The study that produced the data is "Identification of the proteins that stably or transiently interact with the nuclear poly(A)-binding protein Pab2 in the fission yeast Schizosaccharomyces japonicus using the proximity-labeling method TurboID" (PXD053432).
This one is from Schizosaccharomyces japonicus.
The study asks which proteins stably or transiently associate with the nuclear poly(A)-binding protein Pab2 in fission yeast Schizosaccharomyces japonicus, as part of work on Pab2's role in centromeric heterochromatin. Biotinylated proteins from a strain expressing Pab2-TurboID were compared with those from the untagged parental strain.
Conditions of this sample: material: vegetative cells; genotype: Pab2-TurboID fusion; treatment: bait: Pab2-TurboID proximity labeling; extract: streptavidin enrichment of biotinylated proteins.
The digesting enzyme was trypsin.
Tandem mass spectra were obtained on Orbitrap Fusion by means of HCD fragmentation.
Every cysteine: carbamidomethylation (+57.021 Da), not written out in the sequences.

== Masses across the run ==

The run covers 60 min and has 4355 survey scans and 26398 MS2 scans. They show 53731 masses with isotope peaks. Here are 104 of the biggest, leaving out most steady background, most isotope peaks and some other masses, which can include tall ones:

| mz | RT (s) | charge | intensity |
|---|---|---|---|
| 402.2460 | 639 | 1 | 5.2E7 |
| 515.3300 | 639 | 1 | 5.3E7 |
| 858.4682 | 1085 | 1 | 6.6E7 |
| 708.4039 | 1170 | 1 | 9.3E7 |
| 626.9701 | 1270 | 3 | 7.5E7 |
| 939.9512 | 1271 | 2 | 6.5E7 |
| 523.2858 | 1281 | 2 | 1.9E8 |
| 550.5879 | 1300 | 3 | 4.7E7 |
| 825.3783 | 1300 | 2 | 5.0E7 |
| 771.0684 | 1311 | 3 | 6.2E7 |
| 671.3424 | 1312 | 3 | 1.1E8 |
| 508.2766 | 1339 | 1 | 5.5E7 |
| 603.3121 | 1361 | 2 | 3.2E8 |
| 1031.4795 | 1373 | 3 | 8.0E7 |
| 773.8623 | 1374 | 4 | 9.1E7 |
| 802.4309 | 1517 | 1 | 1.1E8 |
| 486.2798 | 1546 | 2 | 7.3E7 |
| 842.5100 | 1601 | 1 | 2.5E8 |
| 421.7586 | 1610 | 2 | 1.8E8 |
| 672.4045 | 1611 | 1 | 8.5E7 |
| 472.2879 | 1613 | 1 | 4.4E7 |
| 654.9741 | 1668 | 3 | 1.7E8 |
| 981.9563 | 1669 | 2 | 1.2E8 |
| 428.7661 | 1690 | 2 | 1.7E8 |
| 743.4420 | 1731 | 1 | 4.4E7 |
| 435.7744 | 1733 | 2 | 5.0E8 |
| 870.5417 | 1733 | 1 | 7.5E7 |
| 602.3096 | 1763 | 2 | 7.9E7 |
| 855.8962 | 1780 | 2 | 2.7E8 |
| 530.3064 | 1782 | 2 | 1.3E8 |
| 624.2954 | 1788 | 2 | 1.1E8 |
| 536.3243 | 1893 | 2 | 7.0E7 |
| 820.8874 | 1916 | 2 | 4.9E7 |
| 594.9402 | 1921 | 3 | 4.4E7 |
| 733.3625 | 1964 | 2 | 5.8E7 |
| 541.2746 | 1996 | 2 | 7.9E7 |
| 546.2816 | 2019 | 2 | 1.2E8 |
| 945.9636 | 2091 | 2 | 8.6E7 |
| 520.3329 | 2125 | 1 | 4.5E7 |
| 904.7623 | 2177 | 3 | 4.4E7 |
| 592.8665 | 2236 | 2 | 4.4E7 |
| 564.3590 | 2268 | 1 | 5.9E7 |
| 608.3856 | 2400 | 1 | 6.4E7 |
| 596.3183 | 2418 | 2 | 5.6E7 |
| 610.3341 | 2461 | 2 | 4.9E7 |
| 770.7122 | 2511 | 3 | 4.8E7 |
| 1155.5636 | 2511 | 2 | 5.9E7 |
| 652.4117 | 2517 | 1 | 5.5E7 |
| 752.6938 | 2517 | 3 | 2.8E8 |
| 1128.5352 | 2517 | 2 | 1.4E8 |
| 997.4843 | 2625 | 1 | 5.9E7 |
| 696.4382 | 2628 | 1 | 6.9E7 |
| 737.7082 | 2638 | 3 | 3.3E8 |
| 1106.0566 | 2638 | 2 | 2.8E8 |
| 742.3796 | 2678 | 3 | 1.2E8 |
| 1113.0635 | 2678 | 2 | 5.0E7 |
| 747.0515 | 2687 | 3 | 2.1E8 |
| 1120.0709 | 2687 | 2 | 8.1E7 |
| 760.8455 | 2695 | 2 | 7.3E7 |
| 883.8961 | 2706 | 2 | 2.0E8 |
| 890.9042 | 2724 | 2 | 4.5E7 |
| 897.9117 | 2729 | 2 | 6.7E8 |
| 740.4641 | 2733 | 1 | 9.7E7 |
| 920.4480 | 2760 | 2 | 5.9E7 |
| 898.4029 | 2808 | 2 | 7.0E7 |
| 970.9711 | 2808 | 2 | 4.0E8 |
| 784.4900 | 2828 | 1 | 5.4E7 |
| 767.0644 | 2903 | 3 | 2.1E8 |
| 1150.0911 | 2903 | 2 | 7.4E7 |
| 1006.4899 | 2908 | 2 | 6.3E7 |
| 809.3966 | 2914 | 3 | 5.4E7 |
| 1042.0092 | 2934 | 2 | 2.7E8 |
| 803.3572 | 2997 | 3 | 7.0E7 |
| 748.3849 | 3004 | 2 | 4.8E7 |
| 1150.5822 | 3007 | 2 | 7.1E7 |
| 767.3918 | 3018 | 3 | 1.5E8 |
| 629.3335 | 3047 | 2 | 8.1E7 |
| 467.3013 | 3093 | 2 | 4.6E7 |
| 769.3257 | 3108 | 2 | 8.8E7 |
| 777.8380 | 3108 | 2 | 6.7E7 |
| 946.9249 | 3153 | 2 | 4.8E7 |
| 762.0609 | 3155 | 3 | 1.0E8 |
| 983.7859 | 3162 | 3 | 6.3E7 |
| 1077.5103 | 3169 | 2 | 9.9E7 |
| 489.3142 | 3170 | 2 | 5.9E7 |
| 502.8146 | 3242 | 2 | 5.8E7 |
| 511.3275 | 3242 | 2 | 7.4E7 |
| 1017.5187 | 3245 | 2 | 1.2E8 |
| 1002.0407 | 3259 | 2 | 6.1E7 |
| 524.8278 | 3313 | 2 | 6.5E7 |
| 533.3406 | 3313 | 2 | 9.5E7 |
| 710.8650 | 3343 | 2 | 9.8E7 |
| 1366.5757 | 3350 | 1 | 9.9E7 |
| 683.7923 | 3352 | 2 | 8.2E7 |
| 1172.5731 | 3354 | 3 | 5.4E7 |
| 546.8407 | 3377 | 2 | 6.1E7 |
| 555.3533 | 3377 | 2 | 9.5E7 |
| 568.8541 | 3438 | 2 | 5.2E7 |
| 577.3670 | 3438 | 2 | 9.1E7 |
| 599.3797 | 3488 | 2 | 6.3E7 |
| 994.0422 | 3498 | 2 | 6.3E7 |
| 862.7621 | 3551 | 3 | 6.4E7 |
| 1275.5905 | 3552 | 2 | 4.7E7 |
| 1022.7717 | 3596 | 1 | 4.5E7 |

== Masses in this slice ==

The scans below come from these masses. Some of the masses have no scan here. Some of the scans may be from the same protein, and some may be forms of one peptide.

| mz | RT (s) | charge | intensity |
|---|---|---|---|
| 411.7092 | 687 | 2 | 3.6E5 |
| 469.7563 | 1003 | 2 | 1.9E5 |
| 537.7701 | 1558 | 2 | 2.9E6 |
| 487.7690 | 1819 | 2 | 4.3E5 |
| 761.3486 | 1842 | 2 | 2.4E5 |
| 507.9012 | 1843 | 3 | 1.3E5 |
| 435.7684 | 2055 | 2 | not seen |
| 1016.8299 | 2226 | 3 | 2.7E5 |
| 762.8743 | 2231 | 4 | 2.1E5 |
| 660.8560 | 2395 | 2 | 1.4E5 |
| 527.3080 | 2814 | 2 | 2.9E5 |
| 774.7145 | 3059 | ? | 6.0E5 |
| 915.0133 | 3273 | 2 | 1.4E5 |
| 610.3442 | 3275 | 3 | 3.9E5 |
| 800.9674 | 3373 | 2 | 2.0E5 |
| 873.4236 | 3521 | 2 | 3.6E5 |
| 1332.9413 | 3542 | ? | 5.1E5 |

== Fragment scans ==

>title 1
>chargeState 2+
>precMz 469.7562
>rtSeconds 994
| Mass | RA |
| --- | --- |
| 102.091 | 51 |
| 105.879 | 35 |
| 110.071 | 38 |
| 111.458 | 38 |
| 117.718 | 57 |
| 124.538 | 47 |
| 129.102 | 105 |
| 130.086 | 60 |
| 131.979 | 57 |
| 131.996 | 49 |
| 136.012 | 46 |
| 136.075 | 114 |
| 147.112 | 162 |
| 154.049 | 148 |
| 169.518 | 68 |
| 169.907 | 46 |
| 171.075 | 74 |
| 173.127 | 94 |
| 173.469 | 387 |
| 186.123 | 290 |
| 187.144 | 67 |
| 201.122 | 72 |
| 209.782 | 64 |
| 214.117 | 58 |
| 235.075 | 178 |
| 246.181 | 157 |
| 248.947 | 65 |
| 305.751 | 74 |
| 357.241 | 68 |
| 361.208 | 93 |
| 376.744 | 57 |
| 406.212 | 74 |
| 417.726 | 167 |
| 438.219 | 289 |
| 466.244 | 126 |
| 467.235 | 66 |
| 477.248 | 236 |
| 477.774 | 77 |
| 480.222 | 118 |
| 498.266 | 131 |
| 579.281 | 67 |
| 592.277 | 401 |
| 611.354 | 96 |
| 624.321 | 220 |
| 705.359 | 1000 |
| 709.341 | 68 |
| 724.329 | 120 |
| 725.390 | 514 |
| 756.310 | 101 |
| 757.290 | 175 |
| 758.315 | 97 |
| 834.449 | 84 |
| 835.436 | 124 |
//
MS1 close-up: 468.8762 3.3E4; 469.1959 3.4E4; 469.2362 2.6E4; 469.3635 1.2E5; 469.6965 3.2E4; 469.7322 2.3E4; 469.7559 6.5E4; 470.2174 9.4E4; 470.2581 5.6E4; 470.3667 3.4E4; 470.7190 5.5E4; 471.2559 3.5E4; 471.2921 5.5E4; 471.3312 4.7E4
What it could be:
#1 NVNLHDVK 99%
Matched peaks:
m/z 147.112: y1
m/z 246.181: y2
m/z 361.208: y3
m/z 498.266: y4
m/z 611.354: y5
m/z 725.390: y6
m/z 214.117: b2
m/z 129.102: y1-18
m/z 130.086: y1-17
m/z 186.123: a2
m/z 480.222: int(NLHD)
m/z 110.071: imm H

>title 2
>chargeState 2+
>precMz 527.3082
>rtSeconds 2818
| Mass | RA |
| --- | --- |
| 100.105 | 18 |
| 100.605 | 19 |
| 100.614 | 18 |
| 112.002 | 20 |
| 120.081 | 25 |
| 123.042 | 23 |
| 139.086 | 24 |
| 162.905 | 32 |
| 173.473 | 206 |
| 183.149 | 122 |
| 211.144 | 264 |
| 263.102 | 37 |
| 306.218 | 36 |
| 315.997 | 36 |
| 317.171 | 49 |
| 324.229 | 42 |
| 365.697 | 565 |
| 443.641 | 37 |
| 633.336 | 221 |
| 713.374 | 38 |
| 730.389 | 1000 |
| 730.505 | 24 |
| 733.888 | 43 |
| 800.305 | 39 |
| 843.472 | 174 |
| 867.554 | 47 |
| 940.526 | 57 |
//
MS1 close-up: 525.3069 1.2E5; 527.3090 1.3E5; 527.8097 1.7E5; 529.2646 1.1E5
What it could be:
#1 LPIPPFVDR 99%
Matched peaks:
m/z 633.336: y5
m/z 317.171: y5(2+)
m/z 730.389: y6
m/z 365.697: y6(2+)
m/z 843.472: y7
m/z 940.526: y8
m/z 211.144: b2
m/z 324.229: b3
m/z 306.218: b3-18
m/z 183.149: a2
m/z 120.081: imm F

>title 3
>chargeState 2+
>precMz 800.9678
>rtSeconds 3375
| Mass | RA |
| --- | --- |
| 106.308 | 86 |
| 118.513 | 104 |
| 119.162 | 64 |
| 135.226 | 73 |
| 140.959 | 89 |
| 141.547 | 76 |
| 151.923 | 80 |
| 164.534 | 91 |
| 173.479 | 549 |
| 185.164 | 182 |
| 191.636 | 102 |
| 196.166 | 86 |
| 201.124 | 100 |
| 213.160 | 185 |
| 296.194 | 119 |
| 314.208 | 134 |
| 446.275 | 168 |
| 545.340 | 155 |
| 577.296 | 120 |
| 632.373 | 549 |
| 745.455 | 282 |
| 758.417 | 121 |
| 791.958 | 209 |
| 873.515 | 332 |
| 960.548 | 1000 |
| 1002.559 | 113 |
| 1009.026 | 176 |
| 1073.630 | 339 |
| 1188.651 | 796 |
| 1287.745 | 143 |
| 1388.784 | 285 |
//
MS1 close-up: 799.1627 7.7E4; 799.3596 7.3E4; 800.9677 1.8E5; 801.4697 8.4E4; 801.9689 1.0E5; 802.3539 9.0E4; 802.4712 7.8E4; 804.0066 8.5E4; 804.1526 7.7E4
What it could be:
#1 LVTVDLSQLSVSALR 99%
Matched peaks:
m/z 446.275: y4
m/z 545.340: y5
m/z 632.373: y6
m/z 745.455: y7
m/z 873.515: y8
m/z 960.548: y9
m/z 1073.630: y10
m/z 1188.651: y11
m/z 1388.784: y13
m/z 213.160: b2
m/z 314.208: b3
m/z 296.194: b3-18
m/z 185.164: a2
m/z 791.958: precursor-18(2+)
m/z 201.124: int(VT)

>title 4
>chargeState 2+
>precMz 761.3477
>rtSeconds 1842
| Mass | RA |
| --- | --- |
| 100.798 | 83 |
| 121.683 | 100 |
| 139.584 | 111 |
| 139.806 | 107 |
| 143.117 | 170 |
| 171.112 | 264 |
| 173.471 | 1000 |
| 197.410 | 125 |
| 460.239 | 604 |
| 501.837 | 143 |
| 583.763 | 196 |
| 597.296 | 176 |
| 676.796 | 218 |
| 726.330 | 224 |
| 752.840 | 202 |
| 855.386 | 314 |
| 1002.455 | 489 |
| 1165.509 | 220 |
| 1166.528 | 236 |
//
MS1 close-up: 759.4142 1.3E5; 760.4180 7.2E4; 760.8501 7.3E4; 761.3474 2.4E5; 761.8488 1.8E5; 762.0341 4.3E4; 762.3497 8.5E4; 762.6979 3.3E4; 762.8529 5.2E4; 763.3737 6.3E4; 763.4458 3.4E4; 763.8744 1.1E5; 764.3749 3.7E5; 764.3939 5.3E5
What it could be:
#1 AVADYFEEHPESK 99%
Matched peaks:
m/z 460.239: y4
m/z 597.296: y5
m/z 726.330: y6
m/z 855.386: y7
m/z 1002.455: y8
m/z 1165.509: y9
m/z 171.112: b2
m/z 143.117: a2
m/z 752.840: precursor-17(2+)

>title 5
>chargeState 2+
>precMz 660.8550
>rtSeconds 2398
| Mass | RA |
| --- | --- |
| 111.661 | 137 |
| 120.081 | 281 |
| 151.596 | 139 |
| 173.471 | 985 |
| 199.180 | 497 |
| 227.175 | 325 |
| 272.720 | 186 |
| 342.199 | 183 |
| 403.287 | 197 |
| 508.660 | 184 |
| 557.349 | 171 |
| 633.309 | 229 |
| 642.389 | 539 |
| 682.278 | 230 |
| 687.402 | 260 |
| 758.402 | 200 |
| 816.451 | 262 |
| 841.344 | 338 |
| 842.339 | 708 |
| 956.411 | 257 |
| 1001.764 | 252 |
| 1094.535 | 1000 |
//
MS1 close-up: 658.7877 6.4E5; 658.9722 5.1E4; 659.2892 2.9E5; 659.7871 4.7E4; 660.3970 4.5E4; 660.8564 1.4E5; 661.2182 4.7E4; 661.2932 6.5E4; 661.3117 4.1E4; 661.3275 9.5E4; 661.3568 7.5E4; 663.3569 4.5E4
What it could be:
#1 IIDYEEGLAVAK 85%
#2 something else 15%
Matched peaks:
m/z 687.402: y7
m/z 816.451: y8
m/z 1094.535: y10
m/z 227.175: b2
m/z 342.199: b3
m/z 199.180: a2

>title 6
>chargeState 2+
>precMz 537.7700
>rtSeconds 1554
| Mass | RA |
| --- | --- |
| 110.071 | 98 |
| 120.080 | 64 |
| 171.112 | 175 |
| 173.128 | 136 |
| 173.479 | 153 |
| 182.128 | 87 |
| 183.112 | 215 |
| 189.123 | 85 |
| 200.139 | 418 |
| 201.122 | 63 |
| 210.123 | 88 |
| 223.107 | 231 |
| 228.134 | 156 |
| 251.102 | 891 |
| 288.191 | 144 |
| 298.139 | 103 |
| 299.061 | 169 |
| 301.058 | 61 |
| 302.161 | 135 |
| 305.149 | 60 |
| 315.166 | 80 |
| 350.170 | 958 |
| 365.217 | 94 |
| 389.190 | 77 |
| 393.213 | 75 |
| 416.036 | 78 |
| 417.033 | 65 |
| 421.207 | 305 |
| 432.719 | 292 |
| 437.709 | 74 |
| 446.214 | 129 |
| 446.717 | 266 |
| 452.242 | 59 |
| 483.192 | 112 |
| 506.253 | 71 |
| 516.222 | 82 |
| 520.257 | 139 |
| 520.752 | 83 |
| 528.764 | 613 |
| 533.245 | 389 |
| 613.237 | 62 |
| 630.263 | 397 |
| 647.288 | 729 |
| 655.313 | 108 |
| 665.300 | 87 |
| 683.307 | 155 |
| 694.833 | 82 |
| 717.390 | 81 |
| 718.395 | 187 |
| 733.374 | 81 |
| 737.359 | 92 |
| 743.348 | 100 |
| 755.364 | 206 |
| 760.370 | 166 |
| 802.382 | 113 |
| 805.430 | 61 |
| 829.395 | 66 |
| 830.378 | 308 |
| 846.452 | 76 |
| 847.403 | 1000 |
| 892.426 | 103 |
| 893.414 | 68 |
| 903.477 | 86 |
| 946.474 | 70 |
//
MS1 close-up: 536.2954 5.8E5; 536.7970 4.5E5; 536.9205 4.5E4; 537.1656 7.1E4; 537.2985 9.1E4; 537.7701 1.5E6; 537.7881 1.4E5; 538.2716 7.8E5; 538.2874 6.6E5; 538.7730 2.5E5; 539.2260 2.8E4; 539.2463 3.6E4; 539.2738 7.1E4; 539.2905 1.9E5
What it could be: unassigned

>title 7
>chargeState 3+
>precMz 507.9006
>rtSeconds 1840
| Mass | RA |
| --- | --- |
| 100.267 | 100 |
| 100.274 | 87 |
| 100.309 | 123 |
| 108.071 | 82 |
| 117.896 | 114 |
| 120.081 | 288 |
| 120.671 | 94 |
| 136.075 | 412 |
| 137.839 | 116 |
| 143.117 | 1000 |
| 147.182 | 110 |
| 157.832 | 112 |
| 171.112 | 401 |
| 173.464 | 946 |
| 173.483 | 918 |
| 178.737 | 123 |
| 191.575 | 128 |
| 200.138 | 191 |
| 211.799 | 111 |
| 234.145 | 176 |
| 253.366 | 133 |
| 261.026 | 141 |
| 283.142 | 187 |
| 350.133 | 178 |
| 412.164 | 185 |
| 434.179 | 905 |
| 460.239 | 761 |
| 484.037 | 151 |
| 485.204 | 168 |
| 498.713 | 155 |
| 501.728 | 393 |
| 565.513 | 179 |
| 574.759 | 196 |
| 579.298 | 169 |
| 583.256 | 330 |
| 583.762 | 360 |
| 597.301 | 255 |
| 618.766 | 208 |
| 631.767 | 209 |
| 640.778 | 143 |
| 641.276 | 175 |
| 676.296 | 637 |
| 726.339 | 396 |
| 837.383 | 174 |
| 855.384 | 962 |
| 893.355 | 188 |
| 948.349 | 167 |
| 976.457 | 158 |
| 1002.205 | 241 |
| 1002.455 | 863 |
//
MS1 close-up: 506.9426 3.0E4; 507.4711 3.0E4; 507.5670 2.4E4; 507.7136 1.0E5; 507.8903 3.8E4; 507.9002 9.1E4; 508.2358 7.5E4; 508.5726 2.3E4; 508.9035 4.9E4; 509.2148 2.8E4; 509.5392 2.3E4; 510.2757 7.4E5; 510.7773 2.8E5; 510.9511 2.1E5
The same neutral mass as scan 4, in a different charge state and at about the same time. Shared peaks include scan 4's b2, y4, y5, y6, y7 and y8.
What it could be:
#1 AVADYFEEHPESK 99%
Matched peaks:
m/z 234.145: y2
m/z 460.239: y4
m/z 597.301: y5
m/z 726.339: y6
m/z 855.384: y7
m/z 1002.455: y8
m/z 501.728: y8(2+)
m/z 583.256: y9(2+)
m/z 640.778: y10(2+)
m/z 676.296: y11(2+)
m/z 171.112: b2
m/z 579.298: y5-18
m/z 837.383: y7-18
m/z 574.759: y9-17(2+)
m/z 631.767: y10-18(2+)
m/z 143.117: a2
m/z 350.133: int(ADY)
m/z 120.081: imm F
m/z 136.075: imm Y
m/z 583.762: y9(2+) isotope
m/z 641.276: y10(2+) isotope

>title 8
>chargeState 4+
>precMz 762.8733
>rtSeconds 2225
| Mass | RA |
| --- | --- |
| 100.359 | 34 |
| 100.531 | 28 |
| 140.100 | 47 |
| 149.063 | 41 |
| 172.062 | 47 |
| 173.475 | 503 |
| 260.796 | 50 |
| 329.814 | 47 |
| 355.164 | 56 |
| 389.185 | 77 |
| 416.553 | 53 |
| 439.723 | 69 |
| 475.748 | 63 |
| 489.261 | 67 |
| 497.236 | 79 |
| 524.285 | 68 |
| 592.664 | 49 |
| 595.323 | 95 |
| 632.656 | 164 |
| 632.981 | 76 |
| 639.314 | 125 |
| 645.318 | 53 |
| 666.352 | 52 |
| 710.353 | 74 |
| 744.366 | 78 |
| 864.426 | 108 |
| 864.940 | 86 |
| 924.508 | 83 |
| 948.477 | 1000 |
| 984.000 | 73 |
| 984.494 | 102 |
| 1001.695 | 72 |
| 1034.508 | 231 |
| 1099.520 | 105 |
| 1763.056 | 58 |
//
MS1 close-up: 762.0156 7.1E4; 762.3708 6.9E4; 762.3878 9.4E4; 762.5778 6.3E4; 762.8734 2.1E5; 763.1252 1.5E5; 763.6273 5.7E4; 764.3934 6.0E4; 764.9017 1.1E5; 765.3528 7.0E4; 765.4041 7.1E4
What it could be:
#1 ADPAAAAAAAAETAPAADAESDKSPAEPAAAAVK 90%
Matched peaks:
m/z 924.508: y10
m/z 864.426: y18(2+)
m/z 948.477: y20(2+)
m/z 632.656: y20(3+)
m/z 984.000: y21(2+)
m/z 1034.508: y22(2+)
m/z 355.164: b4
m/z 497.236: b6
m/z 639.314: b8
m/z 710.353: b9
m/z 984.494: y21(2+) isotope

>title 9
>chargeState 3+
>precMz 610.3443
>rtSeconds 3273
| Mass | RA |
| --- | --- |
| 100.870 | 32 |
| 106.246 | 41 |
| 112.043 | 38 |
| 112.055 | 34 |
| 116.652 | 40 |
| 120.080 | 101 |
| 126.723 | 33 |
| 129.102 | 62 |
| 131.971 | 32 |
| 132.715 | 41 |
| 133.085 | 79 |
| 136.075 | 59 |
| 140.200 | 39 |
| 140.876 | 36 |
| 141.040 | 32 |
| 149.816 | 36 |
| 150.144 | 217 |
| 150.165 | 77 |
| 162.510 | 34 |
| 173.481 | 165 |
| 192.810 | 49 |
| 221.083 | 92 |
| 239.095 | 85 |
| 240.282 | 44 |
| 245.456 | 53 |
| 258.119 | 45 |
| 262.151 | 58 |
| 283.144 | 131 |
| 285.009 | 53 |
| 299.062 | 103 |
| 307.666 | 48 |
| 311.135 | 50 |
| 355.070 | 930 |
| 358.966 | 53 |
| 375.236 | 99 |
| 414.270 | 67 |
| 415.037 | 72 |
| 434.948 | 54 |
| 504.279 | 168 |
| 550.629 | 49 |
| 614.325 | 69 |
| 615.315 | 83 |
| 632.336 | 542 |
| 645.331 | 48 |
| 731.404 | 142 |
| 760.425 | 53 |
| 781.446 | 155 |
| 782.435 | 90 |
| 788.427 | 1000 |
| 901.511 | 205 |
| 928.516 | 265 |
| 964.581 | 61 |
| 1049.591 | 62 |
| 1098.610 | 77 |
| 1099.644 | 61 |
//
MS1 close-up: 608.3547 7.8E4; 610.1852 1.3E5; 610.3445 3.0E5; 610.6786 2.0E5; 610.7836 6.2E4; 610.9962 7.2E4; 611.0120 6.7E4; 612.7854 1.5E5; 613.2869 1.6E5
What it could be:
#1 LKEPLAEFLGVQELSR 99%
Matched peaks:
m/z 262.151: y2
m/z 375.236: y3
m/z 504.279: y4
m/z 632.336: y5
m/z 731.404: y6
m/z 788.427: y7
m/z 901.511: y8
m/z 781.446: b7
m/z 928.516: b8
m/z 1098.610: b10
m/z 614.325: y5-18
m/z 615.315: y5-17
m/z 307.666: y5-18(2+)
m/z 120.080: imm F

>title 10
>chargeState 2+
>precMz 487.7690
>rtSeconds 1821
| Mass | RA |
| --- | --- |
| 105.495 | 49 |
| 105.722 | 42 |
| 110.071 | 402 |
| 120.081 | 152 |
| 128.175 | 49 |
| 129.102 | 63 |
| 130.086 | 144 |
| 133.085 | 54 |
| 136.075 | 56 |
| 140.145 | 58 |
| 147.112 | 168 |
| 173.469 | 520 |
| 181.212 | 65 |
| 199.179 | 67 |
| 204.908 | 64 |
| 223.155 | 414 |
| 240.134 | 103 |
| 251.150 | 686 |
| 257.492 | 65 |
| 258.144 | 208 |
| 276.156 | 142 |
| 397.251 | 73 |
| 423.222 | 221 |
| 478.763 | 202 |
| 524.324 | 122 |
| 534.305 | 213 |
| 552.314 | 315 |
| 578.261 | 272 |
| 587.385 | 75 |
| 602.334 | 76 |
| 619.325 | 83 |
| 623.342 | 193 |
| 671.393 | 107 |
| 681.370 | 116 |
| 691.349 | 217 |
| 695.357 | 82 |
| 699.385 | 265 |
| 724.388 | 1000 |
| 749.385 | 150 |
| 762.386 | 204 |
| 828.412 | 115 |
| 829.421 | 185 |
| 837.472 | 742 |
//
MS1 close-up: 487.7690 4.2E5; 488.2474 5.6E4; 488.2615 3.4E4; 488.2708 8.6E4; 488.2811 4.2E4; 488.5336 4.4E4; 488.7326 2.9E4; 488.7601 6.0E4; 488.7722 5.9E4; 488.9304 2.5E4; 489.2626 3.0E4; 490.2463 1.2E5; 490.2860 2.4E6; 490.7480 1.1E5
What it could be:
#1 HLTSLFEK 99%
Matched peaks:
m/z 147.112: y1
m/z 276.156: y2
m/z 423.222: y3
m/z 623.342: y5
m/z 724.388: y6
m/z 837.472: y7
m/z 251.150: b2
m/z 552.314: b5
m/z 699.385: b6
m/z 129.102: y1-18
m/z 130.086: y1-17
m/z 258.144: y2-18
m/z 534.305: b5-18
m/z 681.370: b6-18
m/z 223.155: a2
m/z 478.763: precursor-18(2+)
m/z 110.071: imm H
m/z 120.081: imm F

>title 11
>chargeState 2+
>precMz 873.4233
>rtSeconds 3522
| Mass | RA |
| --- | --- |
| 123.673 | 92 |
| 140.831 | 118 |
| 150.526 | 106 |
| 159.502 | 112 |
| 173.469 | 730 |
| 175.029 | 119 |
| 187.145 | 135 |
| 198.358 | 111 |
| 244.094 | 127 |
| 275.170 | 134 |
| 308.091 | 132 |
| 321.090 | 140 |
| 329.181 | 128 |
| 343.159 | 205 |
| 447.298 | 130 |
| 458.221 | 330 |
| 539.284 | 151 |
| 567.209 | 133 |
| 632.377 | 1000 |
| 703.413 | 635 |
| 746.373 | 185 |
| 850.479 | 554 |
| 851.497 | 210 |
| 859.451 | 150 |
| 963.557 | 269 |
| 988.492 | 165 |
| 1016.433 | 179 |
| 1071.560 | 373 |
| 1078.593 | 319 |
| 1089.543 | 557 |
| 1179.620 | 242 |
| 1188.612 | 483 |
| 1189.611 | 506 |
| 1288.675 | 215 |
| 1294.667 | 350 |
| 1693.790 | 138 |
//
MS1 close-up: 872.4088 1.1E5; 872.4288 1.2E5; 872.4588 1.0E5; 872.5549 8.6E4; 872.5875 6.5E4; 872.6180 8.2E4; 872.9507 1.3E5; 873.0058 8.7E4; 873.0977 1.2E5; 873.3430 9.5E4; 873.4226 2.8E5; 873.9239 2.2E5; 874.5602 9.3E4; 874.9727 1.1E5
What it could be:
#1 SSNYDTDLFAPLFQK 99%
Matched peaks:
m/z 275.170: y2
m/z 632.377: y5
m/z 703.413: y6
m/z 850.479: y7
m/z 963.557: y8
m/z 1078.593: y9
m/z 1294.667: y11
m/z 567.209: b5

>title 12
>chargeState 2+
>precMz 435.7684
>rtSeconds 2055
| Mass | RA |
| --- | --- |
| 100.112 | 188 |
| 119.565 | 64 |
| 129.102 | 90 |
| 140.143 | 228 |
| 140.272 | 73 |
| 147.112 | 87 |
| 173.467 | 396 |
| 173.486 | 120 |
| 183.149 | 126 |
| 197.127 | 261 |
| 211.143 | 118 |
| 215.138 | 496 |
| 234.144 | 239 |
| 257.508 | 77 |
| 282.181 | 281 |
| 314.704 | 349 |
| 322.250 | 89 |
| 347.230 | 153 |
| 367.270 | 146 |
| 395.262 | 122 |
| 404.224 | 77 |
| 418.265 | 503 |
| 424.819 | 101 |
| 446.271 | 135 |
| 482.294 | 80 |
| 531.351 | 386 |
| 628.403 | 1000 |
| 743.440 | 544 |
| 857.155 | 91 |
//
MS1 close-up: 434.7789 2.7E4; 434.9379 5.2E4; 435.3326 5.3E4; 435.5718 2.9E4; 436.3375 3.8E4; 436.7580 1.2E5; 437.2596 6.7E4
What it could be:
#1 ELPLAISK 99%
Matched peaks:
m/z 147.112: y1
m/z 234.144: y2
m/z 347.230: y3
m/z 418.265: y4
m/z 531.351: y5
m/z 628.403: y6
m/z 314.704: y6(2+)
m/z 129.102: y1-18
m/z 215.138: a2
m/z 183.149: int(LP-28)
m/z 211.143: int(LP)
m/z 282.181: int(PLA)
m/z 395.262: int(LPLA)
m/z 482.294: int(PLAIS)

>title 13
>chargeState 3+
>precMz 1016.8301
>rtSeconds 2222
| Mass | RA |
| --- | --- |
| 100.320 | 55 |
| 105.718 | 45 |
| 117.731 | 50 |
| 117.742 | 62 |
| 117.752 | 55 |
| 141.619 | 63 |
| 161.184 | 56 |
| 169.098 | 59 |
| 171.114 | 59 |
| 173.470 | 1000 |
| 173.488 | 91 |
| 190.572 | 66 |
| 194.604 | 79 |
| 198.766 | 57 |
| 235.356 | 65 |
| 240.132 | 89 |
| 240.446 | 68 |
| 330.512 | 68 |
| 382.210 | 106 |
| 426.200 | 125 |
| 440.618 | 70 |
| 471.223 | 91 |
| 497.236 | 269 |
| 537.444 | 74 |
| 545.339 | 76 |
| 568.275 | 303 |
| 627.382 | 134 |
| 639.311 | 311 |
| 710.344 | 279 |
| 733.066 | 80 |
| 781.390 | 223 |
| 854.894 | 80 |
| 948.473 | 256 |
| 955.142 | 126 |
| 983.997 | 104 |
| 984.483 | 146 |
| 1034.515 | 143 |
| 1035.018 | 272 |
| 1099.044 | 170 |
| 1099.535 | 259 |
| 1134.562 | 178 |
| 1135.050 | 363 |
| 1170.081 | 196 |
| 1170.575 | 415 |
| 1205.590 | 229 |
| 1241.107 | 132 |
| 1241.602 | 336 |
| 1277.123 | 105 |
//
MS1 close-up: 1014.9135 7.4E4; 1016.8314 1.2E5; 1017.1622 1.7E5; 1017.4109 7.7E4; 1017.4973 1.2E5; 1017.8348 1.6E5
The same neutral mass as scan 8, at another charge and at about the same time. Recurring here: that scan's b6, b8, b9, y20(2+), y21(2+) and y22(2+).
What it could be:
#1 ADPAAAAAAAAETAPAADAESDKSPAEPAAAAVK 90%
Matched peaks:
m/z 627.382: y7
m/z 948.473: y20(2+)
m/z 983.997: y21(2+)
m/z 1034.515: y22(2+)
m/z 1099.044: y23(2+)
m/z 1134.562: y24(2+)
m/z 1170.081: y25(2+)
m/z 1205.590: y26(2+)
m/z 1241.107: y27(2+)
m/z 426.200: b5
m/z 497.236: b6
m/z 568.275: b7
m/z 639.311: b8
m/z 710.344: b9
m/z 781.390: b10
m/z 382.210: int(PAAAA)
m/z 1035.018: y22(2+) isotope
m/z 1170.575: y25(2+) isotope
m/z 1241.602: y27(2+) isotope

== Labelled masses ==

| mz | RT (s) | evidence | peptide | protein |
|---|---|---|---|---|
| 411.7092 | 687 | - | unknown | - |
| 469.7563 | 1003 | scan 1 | NVNLHDVK | spp27 |
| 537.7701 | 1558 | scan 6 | unknown | - |
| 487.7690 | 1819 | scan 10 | HLTSLFEK | spp27 |
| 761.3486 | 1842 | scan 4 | AVADYFEEHPESK | ala1 |
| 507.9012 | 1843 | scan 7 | AVADYFEEHPESK | ala1 |
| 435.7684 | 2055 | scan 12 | ELPLAISK | ala1 |
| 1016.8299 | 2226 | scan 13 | ADPAAAAAAAAETAPAADAESDKSPAEPAAAAVK | spp27 |
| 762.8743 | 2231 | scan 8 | ADPAAAAAAAAETAPAADAESDKSPAEPAAAAVK | spp27 |
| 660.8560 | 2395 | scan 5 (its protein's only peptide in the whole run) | IIDYEEGLAVAK | rho3 (rests on one peptide) |
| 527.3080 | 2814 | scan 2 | LPIPPFVDR | spp27 |
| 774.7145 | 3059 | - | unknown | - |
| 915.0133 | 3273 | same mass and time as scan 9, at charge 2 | LKEPLAEFLGVQELSR | spp27 |
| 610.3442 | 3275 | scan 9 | LKEPLAEFLGVQELSR | spp27 |
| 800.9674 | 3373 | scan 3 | LVTVDLSQLSVSALR | ala1 |
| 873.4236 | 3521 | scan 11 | SSNYDTDLFAPLFQK | ala1 |
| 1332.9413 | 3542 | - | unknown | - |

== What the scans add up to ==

- Scans 1, 2, 8, 9, 10 and 13: 5 peptides of RNA polymerase I upstream activation factor complex subunit Spp27 (spp27, B6K125). These scans cover residues 34-41, 58-66, 154-169 and 217-258 of its 265 residues.
- Scans 3, 4, 7, 11 and 12: 4 peptides of Alanine--tRNA ligase (ala1, B6JYX5). These scans cover residues 259-273, 671-678, 793-807 and 840-852 of its 961 residues.